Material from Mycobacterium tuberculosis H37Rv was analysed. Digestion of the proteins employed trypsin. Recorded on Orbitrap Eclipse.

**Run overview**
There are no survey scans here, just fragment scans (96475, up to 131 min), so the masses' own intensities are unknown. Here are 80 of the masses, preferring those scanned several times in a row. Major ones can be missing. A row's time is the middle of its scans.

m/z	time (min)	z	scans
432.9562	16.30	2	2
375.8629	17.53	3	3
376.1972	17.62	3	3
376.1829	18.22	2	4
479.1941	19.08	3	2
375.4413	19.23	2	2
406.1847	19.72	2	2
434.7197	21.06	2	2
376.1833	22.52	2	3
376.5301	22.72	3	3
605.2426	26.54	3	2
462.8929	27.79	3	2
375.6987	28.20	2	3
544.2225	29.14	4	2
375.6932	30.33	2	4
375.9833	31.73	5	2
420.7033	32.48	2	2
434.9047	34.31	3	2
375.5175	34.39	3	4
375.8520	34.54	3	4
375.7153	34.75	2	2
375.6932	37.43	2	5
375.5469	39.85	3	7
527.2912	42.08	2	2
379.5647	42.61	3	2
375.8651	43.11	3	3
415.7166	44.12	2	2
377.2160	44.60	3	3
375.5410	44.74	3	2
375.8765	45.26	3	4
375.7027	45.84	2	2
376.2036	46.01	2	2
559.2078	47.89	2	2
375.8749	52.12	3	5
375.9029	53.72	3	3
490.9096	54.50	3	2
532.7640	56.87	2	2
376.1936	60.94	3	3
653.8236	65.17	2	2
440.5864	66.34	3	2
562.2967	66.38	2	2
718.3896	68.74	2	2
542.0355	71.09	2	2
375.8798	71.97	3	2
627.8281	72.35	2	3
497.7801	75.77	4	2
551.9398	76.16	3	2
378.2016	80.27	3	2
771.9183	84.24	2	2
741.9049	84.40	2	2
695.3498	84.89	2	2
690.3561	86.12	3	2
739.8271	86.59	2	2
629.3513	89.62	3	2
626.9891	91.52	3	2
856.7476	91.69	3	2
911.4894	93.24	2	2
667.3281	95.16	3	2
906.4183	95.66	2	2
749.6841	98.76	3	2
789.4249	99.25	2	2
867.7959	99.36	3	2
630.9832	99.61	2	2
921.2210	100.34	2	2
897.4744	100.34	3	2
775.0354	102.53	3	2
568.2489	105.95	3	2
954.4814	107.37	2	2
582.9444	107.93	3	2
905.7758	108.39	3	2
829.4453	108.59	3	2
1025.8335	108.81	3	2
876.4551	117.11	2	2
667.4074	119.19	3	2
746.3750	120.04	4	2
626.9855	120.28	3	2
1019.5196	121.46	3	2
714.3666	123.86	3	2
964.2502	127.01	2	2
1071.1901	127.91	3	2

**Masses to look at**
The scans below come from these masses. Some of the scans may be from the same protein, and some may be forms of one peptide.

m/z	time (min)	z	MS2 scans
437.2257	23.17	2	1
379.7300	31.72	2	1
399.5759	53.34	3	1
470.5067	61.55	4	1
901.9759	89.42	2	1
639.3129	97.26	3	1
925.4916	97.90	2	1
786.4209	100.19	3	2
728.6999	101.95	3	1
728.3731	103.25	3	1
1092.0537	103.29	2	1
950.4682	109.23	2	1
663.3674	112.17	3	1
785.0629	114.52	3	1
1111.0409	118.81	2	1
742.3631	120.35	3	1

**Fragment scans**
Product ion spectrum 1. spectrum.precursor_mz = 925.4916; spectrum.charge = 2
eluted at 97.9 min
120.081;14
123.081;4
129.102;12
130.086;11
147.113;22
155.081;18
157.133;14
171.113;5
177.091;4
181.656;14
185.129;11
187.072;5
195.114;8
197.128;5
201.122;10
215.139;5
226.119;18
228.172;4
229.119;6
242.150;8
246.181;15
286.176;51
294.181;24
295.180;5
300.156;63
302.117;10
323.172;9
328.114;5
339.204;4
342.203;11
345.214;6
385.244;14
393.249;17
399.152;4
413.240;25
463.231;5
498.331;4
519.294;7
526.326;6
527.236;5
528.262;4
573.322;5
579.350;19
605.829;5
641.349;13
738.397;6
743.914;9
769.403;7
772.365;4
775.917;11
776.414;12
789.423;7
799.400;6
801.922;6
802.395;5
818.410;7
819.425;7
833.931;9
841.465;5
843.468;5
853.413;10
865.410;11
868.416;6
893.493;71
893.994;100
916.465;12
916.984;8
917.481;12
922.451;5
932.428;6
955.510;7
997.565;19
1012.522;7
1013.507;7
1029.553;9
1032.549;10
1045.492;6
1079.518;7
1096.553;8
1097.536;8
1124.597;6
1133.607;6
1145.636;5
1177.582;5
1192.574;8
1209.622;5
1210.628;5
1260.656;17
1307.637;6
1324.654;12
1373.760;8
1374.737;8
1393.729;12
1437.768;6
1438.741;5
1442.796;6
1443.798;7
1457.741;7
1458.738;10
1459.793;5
Assignment: ALDLLDISRPTM(ox)DFVK [near certain]
Protein: Putative acetolactate synthase large subunit IlvX (ilvX, O53554)
Ions assigned: y1 at 147.113, y2 at 246.181, y3 at 393.249, y7 at 853.413, y9 at 1096.553, y10 at 1209.622, y11 at 1324.654, y13 2+ at 775.917, b2 at 185.129, b3 at 300.156, b4 at 413.240, b5 at 526.326, b6 at 641.349, b8 at 841.465, b9 at 997.565, b13 at 1457.741, y1-H2O at 129.102, y1-NH3 at 130.086, y2-H2O at 228.172, y9-CH4SO at 1032.549, y9-NH3 at 1079.518, y10-CH4SO at 1145.636, y11-CH4SO at 1260.656, y11-NH3 at 1307.637, y13-CH4SO 2+ at 743.914, b13-CH4SO at 1393.729, a2 at 157.133, a4 at 385.244, a5 at 498.331, prec-CH4SO 2+ at 893.493, prec-NH3 2+ at 916.984, int LDL at 342.203, imm(F) at 120.081, y13 2+ M+1 at 776.414, prec-CH4SO 2+ M+1 at 893.994, prec-NH3 2+ M+1 at 917.481, y10 M+1 at 1210.628, b13 M+1 at 1458.738

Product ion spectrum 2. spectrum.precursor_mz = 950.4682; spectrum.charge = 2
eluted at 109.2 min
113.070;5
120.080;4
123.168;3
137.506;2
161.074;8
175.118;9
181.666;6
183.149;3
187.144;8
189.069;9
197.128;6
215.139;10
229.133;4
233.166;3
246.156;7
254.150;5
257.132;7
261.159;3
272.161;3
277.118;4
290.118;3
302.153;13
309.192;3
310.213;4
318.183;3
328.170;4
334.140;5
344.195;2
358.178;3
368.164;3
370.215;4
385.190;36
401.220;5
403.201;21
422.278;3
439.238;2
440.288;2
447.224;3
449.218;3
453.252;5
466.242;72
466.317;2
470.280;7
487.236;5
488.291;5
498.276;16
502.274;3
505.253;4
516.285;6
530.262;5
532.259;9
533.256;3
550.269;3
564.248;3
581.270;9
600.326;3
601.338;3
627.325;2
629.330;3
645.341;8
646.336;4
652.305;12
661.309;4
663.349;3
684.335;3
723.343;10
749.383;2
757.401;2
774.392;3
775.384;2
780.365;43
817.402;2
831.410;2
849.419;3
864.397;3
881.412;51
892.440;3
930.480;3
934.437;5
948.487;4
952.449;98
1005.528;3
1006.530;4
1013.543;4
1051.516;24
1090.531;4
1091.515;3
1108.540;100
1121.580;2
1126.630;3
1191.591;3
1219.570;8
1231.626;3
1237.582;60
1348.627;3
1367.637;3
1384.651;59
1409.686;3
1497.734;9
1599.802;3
Assignment: GMLTLFEGVATGAADGYAR [near certain]
Protein: Putative acetolactate synthase large subunit IlvX (ilvX, O53554)
Ions assigned: y1 at 175.118, y2 at 246.156, y4 at 466.242, y5 at 581.270, y6 at 652.305, y7 at 723.343, y8 at 780.365, y9 at 881.412, y10 at 952.449, y11 at 1051.516, y12 at 1108.540, y13 at 1237.582, y14 at 1384.651, y15 at 1497.734, b2 at 189.069, b3 at 302.153, b4 at 403.201, b5 at 516.285, b6 at 663.349, b8 at 849.419, b9 at 948.487, y2-NH3 at 229.133, y4-NH3 at 449.218, y10-H2O at 934.437, y12-H2O at 1090.531, y12-NH3 at 1091.515, y13-H2O at 1219.570, b4-H2O at 385.190, b5-H2O at 498.276, b6-H2O at 645.341, b7-H2O at 774.392, b8-H2O at 831.410, b9-H2O at 930.480, a2 at 161.074, a5 at 488.291, int LT-CO at 187.144, int LT-H2O at 197.128, int LT at 215.139, int LF-CO at 233.166, int VAT-H2O at 254.150, int LF at 261.159, int VAT at 272.161, int FE at 277.118, int FEG at 334.140, int LFEG at 447.224, imm(F) at 120.080

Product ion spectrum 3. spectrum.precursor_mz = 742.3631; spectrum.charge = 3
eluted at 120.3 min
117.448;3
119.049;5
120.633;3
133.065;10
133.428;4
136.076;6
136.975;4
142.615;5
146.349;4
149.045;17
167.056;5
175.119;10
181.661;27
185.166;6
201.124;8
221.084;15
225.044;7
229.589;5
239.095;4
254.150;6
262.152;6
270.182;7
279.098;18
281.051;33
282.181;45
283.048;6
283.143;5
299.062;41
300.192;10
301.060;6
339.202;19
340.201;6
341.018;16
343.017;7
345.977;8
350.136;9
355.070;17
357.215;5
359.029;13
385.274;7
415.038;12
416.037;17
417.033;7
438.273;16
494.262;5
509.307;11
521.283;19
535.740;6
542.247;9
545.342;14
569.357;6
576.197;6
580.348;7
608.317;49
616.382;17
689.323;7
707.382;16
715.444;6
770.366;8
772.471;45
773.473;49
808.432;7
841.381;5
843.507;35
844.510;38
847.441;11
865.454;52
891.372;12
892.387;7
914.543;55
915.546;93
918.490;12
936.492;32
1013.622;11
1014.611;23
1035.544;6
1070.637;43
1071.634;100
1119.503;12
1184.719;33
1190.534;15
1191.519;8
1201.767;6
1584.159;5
Assignment: YDAPLESDIDAVAGTVSGW(kyn)VR [very likely]
Protein: Putative acetolactate synthase large subunit IlvX (ilvX, O53554)
Ions assigned: y1 at 175.119, y4 at 521.283, y5 at 608.317, y6 at 707.382, y7 at 808.432, y8 at 865.454, y9 at 936.492, b2 at 279.098, b3 at 350.136, b6 at 689.323, b8 at 891.372, b11 at 1190.534, y8-H2O at 847.441, y9-H2O at 918.490, int APL at 282.181, int PLESD at 542.247, imm(Y) at 136.076

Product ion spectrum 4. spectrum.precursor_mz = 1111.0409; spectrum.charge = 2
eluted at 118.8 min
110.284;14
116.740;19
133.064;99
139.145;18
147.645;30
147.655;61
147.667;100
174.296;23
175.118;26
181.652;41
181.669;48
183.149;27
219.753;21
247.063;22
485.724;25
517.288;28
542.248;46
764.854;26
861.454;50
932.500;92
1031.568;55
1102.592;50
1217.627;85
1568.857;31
Relative to scan 3, the neutral mass is about 4.00 Da lighter. Recurring here: that scan's y1. Shifted by that mass: that scan's y4 to 517.288, y8 to 861.454, y9 to 932.500.
Assignment: YDAPLESDIDAVAGTVSGWVR [very likely]
Protein: Putative acetolactate synthase large subunit IlvX (ilvX, O53554)
Ions assigned: y1 at 175.118, y4 at 517.288, y8 at 861.454, y9 at 932.500, y10 at 1031.568, y11 at 1102.592, y12 at 1217.627, int PLESD at 542.248

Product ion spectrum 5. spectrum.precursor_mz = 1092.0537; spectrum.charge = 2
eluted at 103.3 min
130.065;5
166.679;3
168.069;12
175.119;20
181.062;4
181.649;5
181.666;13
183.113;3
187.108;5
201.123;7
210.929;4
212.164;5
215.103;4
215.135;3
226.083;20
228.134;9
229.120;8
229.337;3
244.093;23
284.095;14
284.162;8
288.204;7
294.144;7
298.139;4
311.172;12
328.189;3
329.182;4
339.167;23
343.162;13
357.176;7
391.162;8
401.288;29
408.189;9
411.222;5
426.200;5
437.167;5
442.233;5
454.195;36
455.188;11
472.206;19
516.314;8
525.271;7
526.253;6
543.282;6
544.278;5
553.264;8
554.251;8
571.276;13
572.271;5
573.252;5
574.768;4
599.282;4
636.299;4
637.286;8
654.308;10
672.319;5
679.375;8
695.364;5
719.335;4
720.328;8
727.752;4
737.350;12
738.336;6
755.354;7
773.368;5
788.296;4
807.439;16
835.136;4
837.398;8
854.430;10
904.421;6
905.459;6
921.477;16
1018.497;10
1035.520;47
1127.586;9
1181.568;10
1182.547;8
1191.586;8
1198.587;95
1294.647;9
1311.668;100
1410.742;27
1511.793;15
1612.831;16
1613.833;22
Assignment: ENLDVTTVIYNNGAYDILR [near certain]
Protein: Putative acetolactate synthase large subunit IlvX (ilvX, O53554)
Ions assigned: y1 at 175.119, y2 at 288.204, y3 at 401.288, y4 at 516.314, y5 at 679.375, y7 at 807.439, y8 at 921.477, y9 at 1035.520, y10 at 1198.587, y11 at 1311.668, y12 at 1410.742, y13 at 1511.793, y14 at 1612.831, b2 at 244.093, b3 at 357.176, b4 at 472.206, b5 at 571.276, b6 at 672.319, b7 at 773.368, y9-NH3 at 1018.497, y10-NH3 at 1181.568, y11-NH3 at 1294.647, y16-NH3 2+ at 905.459, b2-H2O at 226.083, b3-H2O at 339.167, b4-H2O at 454.195, b5-H2O at 553.264, b5-NH3 at 554.251, b6-H2O at 654.308, b7-H2O at 755.354, b8-H2O at 854.430, a3 at 329.182, int VT-H2O at 183.113, int DV-CO at 187.108, int VT at 201.123, int DV at 215.103, int NL at 228.134, int LD at 229.120, int LDV at 328.189, int NLD at 343.162, int NLDV at 442.233, y14 M+1 at 1613.833

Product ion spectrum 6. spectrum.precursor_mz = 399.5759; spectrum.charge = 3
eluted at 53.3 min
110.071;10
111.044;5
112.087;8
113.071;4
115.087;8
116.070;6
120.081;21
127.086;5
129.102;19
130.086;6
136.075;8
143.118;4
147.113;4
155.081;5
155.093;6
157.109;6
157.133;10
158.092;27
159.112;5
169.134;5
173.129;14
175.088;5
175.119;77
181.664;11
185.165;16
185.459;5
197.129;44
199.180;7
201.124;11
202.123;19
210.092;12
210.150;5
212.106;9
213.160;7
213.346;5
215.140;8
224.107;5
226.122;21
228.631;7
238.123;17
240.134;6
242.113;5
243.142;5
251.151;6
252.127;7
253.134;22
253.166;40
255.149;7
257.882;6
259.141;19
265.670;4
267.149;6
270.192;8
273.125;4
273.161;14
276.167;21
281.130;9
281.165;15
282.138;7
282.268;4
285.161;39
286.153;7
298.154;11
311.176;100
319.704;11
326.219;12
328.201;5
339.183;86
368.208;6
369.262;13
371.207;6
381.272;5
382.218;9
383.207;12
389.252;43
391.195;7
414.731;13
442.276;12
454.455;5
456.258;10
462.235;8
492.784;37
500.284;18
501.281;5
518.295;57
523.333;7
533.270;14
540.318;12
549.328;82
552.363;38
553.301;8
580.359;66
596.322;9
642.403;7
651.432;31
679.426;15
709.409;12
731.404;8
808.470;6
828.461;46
Assignment: VLRPGGVELTR [near certain]
Protein: Possible methyltransferase (Methylase) (Rv2622, I6XES4)
Ions assigned: y1 at 175.119, y2 at 276.167, y3 at 389.252, y4 at 518.295, y7 at 731.404, y8 at 828.461, y8 2+ at 414.731, y9 2+ at 492.784, y10 2+ at 549.328, b2 at 213.160, b3 at 369.262, b5 at 523.333, b6 at 580.359, b7 at 679.426, b8 at 808.470, y1-H2O at 157.109, y1-NH3 at 158.092, y2-NH3 at 259.141, y4-H2O at 500.284, y10-H2O 2+ at 540.318, b5-H2O 2+ at 253.166, a2 at 185.165, a6 at 552.363, a7 at 651.432, int PGGVEL at 553.301, imm(R-NH3) at 112.087
Probable co-eluting peptide: ALRDPLAATDR [z=3] - y3 at 391.195, b4 at 456.258, y4 at 462.235, y5 at 533.270

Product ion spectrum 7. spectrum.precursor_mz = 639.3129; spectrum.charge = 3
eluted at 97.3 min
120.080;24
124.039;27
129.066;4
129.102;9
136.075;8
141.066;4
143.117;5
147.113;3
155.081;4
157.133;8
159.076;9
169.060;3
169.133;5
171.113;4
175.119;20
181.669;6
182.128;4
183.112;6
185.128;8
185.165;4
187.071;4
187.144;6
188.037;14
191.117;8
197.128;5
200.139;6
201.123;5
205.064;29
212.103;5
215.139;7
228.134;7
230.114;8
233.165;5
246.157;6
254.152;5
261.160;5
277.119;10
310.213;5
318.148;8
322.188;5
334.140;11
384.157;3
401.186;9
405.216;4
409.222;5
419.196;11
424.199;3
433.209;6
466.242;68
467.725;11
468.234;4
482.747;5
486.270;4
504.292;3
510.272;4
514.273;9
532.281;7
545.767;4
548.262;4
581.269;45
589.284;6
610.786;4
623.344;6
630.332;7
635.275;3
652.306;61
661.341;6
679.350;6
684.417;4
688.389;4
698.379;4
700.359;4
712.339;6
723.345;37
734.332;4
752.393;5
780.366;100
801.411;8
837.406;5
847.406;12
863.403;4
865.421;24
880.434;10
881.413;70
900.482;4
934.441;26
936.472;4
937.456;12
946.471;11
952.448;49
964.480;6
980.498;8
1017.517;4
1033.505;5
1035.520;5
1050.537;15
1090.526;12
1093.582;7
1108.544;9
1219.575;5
Relative to scan 2, this peptide measures about 16.00 Da heavier. Recurring here: that scan's y4, y5, y6, y7, y8, y9, y10 and y12. Shifted by that mass: scan 2's b2 to 205.064, b3 to 318.148, b4 to 419.196, b5 to 532.281, b6 to 679.350.
Assignment: GM(ox)LTLFEGVATGAADGYAR [near certain]
Protein: Putative acetolactate synthase large subunit IlvX (ilvX, O53554)
Ions assigned: y1 at 175.119, y2 at 246.157, y3 at 409.222, y4 at 466.242, y5 at 581.269, y6 at 652.306, y7 at 723.345, y8 at 780.366, y9 at 881.413, y10 at 952.448, y12 at 1108.544, b2 at 205.064, b3 at 318.148, b4 at 419.196, b5 at 532.281, b6 at 679.350, b8 at 865.421, b9 at 964.480, b10 at 1035.520, y6-NH3 at 635.275, y9-H2O at 863.403, y10-H2O at 934.441, y10-H2O 2+ at 467.725, y11-H2O at 1033.505, y12-H2O at 1090.526, y12-H2O 2+ at 545.767, y13-H2O at 1219.575, y13-NH3 2+ at 610.786, b2-CH4SO at 141.066, b3-CH4SO at 254.152, b4-H2O at 401.186, b5-H2O at 514.273, b6-H2O at 661.341, b8-CH4SO at 801.411, b8-H2O at 847.406, b9-CH4SO at 900.482, b9-H2O at 946.471, b10-H2O at 1017.517, int GA at 129.066, int VA-CO at 143.117, int TG at 159.076, int EG-H2O at 169.060, int VA at 171.113, int EG at 187.071, int LT-CO at 187.144, int LT-H2O at 197.128, int ATG-H2O at 212.103, int LT at 215.139, int GVA at 228.134, int ATG at 230.114, int LF-CO at 233.165, int LF at 261.160, int FE at 277.119, int FEG at 334.140, int FEGV at 433.209, imm(F) at 120.080, imm(Y) at 136.075

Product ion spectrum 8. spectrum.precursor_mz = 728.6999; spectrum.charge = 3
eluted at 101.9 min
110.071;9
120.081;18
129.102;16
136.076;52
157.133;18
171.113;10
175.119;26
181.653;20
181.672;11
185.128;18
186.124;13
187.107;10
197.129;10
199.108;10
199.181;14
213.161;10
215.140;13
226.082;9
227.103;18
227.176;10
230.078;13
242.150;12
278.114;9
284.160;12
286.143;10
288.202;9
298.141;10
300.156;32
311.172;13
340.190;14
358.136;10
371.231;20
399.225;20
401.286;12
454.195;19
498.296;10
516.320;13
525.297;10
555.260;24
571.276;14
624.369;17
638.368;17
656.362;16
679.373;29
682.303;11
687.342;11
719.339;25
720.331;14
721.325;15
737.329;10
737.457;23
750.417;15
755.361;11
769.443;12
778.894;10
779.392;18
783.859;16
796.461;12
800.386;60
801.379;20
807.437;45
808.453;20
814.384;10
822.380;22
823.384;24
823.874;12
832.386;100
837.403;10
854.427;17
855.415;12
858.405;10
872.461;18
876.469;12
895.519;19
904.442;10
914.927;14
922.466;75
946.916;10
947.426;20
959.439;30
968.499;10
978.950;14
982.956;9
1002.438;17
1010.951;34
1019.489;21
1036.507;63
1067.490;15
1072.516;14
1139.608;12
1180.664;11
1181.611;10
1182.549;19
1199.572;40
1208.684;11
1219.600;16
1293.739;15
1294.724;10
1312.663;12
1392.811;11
Relative to scan 5, this peptide measures about 0.99 Da heavier. The peaks in common include scan 5's b5, y1, y2, y3, y4, y5 and y7. Shifted by that mass: scan 5's y8 to 922.466, y9 to 1036.507, y10 to 1199.572, y11 to 1312.663.
Assignment: ENLDVTTVIYNN(deam)GAYDILR [near certain]
Protein: Putative acetolactate synthase large subunit IlvX (ilvX, O53554)
Ions assigned: y1 at 175.119, y2 at 288.202, y3 at 401.286, y4 at 516.320, y5 at 679.373, y5 2+ at 340.190, y6 at 750.417, y7 at 807.437, y8 at 922.466, y9 at 1036.507, y10 at 1199.572, y11 at 1312.663, b5 at 571.276, y4-H2O at 498.296, y8-H2O at 904.442, y9-NH3 at 1019.489, y10-NH3 at 1182.549, b2-H2O at 226.082, b4-H2O at 454.195, b7-H2O at 755.361, b8-H2O at 854.427, b8-NH3 at 855.415, b9-NH3 at 968.499, int NN(deam)GA at 358.136, imm(Y) at 136.076

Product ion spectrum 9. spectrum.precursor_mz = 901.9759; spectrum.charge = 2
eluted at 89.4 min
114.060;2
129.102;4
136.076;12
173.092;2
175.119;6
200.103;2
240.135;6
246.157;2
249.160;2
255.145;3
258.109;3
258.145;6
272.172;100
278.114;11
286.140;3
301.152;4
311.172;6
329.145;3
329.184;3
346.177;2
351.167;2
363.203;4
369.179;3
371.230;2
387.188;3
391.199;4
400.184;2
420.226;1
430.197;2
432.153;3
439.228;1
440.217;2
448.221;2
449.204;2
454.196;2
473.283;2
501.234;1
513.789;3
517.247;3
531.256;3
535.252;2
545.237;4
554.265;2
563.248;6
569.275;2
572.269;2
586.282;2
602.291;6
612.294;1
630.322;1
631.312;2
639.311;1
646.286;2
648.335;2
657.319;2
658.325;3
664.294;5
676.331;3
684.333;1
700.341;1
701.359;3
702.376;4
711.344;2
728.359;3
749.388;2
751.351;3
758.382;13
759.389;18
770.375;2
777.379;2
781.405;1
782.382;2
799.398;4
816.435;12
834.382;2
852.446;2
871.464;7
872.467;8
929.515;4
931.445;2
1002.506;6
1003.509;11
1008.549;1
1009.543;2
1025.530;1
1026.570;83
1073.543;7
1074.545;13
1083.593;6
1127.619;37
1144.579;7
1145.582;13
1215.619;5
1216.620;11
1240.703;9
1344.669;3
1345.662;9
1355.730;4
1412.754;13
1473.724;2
Assignment: GGYIGDITPLGGGATGGIAR [near certain]
Protein: PPE family protein PPE32 (PPE32, P9WI05)
Ions assigned: y1 at 175.119, y2 at 246.157, y5 at 473.283, y10 at 816.435, y11 at 929.515, y12 at 1026.570, y12 2+ at 513.789, y13 at 1127.619, y14 at 1240.703, y15 at 1355.730, y16 at 1412.754, b3 at 278.114, b4 at 391.199, b5 at 448.221, b6 at 563.248, b7 at 676.331, b8 at 777.379, y12-NH3 at 1009.543, b6-H2O at 545.237, b7-H2O at 658.325, a4 at 363.203, a5 at 420.226, a6 at 535.252, a7 at 648.335, a8 at 749.388, int IGD at 286.140, int GDIT at 387.188, int YIGD at 449.204, imm(Y) at 136.076
Probable co-eluting peptide: GVTAQEAAAMIGVASGDPR [z=2] - b3 at 258.145, y2 at 272.172, b4 at 329.184, y5 at 531.256, b6 at 586.282, y6 at 602.291, b7 at 657.319, y7 at 701.359, b8 at 728.359, y8 at 758.382, b9 at 799.398, y9 at 871.464, y10 at 1002.506, y11 at 1073.543, y12 at 1144.579, y13 at 1215.619

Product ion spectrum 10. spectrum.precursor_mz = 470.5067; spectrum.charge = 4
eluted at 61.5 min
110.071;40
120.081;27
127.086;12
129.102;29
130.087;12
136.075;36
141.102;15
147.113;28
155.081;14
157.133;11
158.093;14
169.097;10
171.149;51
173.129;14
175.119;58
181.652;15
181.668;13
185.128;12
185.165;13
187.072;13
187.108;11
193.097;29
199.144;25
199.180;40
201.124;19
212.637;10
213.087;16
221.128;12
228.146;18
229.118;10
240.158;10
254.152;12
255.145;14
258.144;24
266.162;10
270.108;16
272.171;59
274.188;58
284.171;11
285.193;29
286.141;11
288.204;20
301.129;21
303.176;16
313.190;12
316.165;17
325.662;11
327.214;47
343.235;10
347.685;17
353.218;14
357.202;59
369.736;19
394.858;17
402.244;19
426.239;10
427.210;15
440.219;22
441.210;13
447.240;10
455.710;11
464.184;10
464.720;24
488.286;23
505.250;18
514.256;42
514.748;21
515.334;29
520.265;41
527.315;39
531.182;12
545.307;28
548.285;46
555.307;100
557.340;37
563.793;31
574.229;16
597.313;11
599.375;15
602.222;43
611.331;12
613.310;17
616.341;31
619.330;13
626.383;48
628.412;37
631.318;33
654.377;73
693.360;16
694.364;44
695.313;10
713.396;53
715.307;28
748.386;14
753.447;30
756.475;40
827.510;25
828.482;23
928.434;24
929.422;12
Assignment: ARVPMVVVVGDHATYHK [near certain]
Protein: Putative acetolactate synthase large subunit IlvX (ilvX, O53554)
Ions assigned: y1 at 147.113, y2 at 284.171, y3 at 447.240, y4 at 548.285, y5 at 619.330, y8 at 928.434, y8 2+ at 464.720, y9 2+ at 514.256, y10 2+ at 563.793, y11 2+ at 613.310, b2 at 228.146, b3 at 327.214, b4 2+ at 212.637, b5 at 555.307, b6 at 654.377, b7 at 753.447, y1-H2O at 129.102, y1-NH3 at 130.087, y2-H2O at 266.162, y8-H2O 2+ at 455.710, y9-H2O 2+ at 505.250, a5 at 527.315, a6 at 626.383, imm(H) at 110.071, imm(Y) at 136.075
Probable co-eluting peptide: IAQLLVQR [z=2] - y1 at 175.119, b2 at 185.128, y2 at 303.176, b3 at 313.190, y3 at 402.244, y4 at 515.334, y5 at 628.412, y6 at 756.475, y7 at 827.510

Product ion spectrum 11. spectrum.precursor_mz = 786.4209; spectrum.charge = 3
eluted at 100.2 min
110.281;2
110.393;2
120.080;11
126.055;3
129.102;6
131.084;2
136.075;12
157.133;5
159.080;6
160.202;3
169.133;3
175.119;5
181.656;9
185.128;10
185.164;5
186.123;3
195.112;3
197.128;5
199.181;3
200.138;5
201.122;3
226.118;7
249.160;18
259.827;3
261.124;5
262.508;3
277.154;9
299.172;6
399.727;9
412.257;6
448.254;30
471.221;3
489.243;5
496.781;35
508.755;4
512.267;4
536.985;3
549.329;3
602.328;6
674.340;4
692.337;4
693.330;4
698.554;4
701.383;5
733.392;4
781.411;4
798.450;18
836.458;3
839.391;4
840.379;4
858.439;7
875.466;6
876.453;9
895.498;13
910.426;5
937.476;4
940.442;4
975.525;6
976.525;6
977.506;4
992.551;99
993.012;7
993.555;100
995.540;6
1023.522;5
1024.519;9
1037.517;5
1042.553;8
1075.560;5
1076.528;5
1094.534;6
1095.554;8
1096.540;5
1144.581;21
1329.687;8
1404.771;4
Assignment: IAAGVYETAFAATVPPPVIEANR [near certain]
Protein: PPE family protein PPE32 (PPE32, P9WI05)
Ions assigned: y1 at 175.119, y4 at 489.243, y5 at 602.328, y7 at 798.450, y7 2+ at 399.727, y8 at 895.498, y8 2+ at 448.254, y9 at 992.551, y9 2+ at 496.781, b2 at 185.128, b5 at 412.257, b9 at 876.453, b10 at 1023.522, y7-NH3 at 781.411, y9-NH3 at 975.525, y20-H2O 2+ at 1042.553, b9-H2O at 858.439, b11-H2O at 1076.528, a2 at 157.133, int VP-CO at 169.133, int PP at 195.112, int VP at 197.128, int TV at 201.122, int AAGV at 299.172, imm(F) at 120.080, imm(Y) at 136.075, y9-NH3 M+1 at 976.525, y9 M+1 at 993.555

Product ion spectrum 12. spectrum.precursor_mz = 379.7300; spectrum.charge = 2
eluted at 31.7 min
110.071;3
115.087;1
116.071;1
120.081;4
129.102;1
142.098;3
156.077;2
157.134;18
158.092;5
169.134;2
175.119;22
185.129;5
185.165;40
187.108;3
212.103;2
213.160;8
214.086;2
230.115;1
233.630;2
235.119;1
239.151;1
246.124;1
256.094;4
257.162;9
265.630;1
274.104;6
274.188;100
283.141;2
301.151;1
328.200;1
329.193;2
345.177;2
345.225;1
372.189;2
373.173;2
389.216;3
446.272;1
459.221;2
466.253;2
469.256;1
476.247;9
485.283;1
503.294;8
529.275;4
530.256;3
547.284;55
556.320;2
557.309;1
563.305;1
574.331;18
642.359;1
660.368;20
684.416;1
Assignment: ALAGTAVR [near certain]
Protein: PPE family protein PPE32 (PPE32, P9WI05)
Ions assigned: y1 at 175.119, y2 at 274.188, y3 at 345.225, y4 at 446.272, y5 at 503.294, y6 at 574.331, b2 at 185.129, y1-NH3 at 158.092, y2-NH3 at 257.162, y3-NH3 at 328.200, y5-H2O at 485.283, y6-H2O at 556.320, y6-NH3 at 557.309, a2 at 157.134, int AGT-H2O at 212.103, int AGT at 230.115, int AGTA at 301.151
Probable co-eluting peptide: VLASDVR [z=2] - b2 at 213.160, y3 at 389.216, y4 at 476.247, y5 at 547.284, y6 at 660.368

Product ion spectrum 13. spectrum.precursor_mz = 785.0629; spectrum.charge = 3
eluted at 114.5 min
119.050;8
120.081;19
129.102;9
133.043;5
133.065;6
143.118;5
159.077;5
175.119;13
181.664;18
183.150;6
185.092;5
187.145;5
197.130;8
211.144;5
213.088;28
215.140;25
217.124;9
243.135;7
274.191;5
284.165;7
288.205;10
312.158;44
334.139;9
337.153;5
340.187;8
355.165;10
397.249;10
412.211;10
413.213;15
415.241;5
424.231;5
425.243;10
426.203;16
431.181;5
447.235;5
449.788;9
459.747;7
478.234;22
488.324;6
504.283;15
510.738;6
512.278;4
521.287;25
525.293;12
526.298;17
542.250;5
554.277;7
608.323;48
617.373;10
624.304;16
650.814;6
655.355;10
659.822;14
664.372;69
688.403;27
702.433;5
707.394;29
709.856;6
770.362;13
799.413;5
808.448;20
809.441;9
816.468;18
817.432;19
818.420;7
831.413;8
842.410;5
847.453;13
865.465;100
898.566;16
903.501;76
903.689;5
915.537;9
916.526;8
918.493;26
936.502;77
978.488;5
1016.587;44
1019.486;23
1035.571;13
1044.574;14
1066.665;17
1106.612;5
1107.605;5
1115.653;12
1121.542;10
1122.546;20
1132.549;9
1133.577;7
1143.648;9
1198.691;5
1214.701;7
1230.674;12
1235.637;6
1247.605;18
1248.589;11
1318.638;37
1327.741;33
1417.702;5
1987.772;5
Compared with scan 3, the neutral mass is about 128.10 Da heavier. The peaks in common include scan 3's y1, y4, y5, y6, y7, y8 and y9. Shifted by that mass: scan 3's b3 to 478.234 (b4 here), b8 to 1019.486 (b9 here), b11 to 1318.638 (b12 here).
Assignment: KYDAPLESDIDAVAGTVSGW(kyn)VR [very likely]
Protein: Putative acetolactate synthase large subunit IlvX (ilvX, O53554)
Ions assigned: y1 at 175.119, y2 at 274.191, y4 at 521.287, y5 at 608.323, y6 at 707.394, y7 at 808.448, y8 at 865.465, y9 at 936.502, y10 at 1035.571, y11 at 1106.612, b4 at 478.234, b9 at 1019.486, b11 at 1247.605, b11 2+ at 624.304, b12 at 1318.638, b12 2+ at 659.822, b13 at 1417.702, y8-H2O at 847.453, y8-H2O 2+ at 424.231, y9-H2O at 918.493, y9-H2O 2+ at 459.747, b7-H2O at 799.413, b12-H2O 2+ at 650.814, int SDID at 431.181, int PLESD at 542.250, y11 M+1 at 1107.605

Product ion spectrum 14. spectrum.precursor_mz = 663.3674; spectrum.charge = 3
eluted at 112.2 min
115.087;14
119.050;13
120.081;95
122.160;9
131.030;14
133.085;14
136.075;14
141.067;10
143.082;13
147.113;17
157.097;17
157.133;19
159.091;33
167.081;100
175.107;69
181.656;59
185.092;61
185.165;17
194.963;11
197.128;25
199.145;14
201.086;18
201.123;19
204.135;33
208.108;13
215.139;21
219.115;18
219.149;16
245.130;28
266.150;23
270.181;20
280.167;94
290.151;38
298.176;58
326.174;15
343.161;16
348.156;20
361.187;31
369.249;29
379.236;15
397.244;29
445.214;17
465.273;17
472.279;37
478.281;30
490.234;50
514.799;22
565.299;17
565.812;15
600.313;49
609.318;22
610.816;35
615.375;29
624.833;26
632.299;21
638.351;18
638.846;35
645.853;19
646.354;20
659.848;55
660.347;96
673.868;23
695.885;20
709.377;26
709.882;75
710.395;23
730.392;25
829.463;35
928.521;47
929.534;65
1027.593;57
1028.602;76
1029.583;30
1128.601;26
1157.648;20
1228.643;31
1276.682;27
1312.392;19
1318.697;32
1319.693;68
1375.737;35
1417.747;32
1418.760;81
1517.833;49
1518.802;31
Assignment: AAFAEPGPHLIDVVVPSLVG [very likely]
Protein: Putative acetolactate synthase large subunit IlvX (ilvX, O53554)
Ions assigned: y2 at 175.107, y5 at 472.279, b2 at 143.082, b3 at 290.151, b4 at 361.187, b5 at 490.234, b13 at 1318.697, b13 2+ at 659.848, b14 at 1417.747, b14 2+ at 709.377, y2-H2O at 157.097, y3-H2O at 270.181, y12-H2O 2+ at 615.375, a2 at 115.087, imm(F) at 120.081

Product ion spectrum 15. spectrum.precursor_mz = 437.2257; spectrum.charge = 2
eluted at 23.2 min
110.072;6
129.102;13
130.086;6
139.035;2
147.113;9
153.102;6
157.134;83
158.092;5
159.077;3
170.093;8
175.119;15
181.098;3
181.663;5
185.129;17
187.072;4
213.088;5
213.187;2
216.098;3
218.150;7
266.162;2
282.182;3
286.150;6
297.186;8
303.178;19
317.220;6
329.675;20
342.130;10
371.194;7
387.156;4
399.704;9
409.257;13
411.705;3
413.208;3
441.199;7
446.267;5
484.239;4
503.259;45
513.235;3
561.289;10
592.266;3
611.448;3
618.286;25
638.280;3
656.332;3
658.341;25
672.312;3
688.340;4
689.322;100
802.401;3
Assignment: QSPDAVTR [likely]
Protein: Uncharacterized protein (ERS027659_04372, A0A655ANF0), if the peptide is right
Ions assigned: y1 at 175.119, y4 at 446.267, y5 at 561.289, y6 at 658.341, y6 2+ at 329.675, b2 at 216.098, y1-NH3 at 158.092

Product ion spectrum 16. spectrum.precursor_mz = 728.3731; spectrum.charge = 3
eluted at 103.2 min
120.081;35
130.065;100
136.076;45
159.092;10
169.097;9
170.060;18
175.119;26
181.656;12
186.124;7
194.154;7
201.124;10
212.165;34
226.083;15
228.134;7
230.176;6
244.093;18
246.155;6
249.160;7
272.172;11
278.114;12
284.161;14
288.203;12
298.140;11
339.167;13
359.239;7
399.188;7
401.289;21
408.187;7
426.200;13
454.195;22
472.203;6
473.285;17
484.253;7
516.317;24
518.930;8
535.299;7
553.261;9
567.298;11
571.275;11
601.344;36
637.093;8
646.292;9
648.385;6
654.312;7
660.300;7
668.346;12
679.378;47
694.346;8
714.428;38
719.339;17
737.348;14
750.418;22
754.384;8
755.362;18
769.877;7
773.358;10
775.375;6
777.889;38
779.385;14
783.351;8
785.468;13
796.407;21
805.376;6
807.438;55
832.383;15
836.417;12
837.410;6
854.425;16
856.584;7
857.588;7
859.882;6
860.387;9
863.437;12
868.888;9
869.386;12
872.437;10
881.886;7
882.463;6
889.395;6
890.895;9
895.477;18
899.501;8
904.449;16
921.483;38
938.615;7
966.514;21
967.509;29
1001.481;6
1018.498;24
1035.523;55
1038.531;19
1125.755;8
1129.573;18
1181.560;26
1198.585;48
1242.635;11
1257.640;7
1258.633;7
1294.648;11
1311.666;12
Same neutral mass as scan 5, at another charge and at about the same time. Shared peaks include that scan's y3, y4, y5, y7, y8, y9, y10 and y11.
Assignment: ENLDVTTVIYNNGAYDILR [near certain]
Protein: Putative acetolactate synthase large subunit IlvX (ilvX, O53554)
Ions assigned: y1 at 175.119, y2 at 288.203, y3 at 401.289, y4 at 516.317, y5 at 679.378, y6 at 750.418, y7 at 807.438, y8 at 921.483, y9 at 1035.523, y10 at 1198.585, y11 at 1311.666, b2 at 244.093, b4 at 472.203, b5 at 571.275, b7 at 773.358, b8 at 872.437, y8-NH3 at 904.449, y9-NH3 at 1018.498, y10-NH3 at 1181.560, y11-NH3 at 1294.648, b2-H2O at 226.083, b3-H2O at 339.167, b4-H2O at 454.195, b5-H2O at 553.261, b6-H2O at 654.312, b7-H2O at 755.362, b8-H2O at 854.425, b9-H2O at 967.509, int VT at 201.124, int NL at 228.134, int YN at 278.114, imm(Y) at 136.076

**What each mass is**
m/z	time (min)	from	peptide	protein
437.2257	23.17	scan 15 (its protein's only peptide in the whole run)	QSPDAVTR (uncertain)	Uncharacterized protein (A0A655ANF0), if the peptide is right (rests on one peptide)
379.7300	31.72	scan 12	ALAGTAVR	PPE32
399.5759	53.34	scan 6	VLRPGGVELTR	Possible methyltransferase (Methylase) (I6XES4)
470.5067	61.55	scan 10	ARVPMVVVVGDHATYHK	ilvX
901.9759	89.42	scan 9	GGYIGDITPLGGGATGGIAR	PPE32
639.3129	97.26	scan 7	GM(ox)LTLFEGVATGAADGYAR	ilvX
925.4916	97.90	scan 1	ALDLLDISRPTM(ox)DFVK	ilvX
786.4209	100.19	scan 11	IAAGVYETAFAATVPPPVIEANR	PPE32
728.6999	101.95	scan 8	ENLDVTTVIYNN(deam)GAYDILR	ilvX
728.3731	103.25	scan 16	ENLDVTTVIYNNGAYDILR	ilvX
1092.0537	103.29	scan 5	ENLDVTTVIYNNGAYDILR	ilvX
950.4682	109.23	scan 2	GMLTLFEGVATGAADGYAR	ilvX
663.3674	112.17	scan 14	AAFAEPGPHLIDVVVPSLVG	ilvX
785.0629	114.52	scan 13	KYDAPLESDIDAVAGTVSGW(kyn)VR	ilvX
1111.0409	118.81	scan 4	YDAPLESDIDAVAGTVSGWVR	ilvX
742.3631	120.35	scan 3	YDAPLESDIDAVAGTVSGW(kyn)VR	ilvX

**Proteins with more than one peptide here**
- Scans 1, 2, 3, 4, 5, 7, 8, 10, 13, 14 and 16: 7 peptides of Putative acetolactate synthase large subunit IlvX (ilvX, O53554). These scans cover residues 42-60, 89-127, 423-441, 457-472 and 496-515 of its 515 residues.
- Scans 9, 11 and 12: 3 peptides of PPE family protein PPE32 (PPE32, P9WI05). These scans cover residues 93-115, 298-317 and 374-381 of its 410 residues.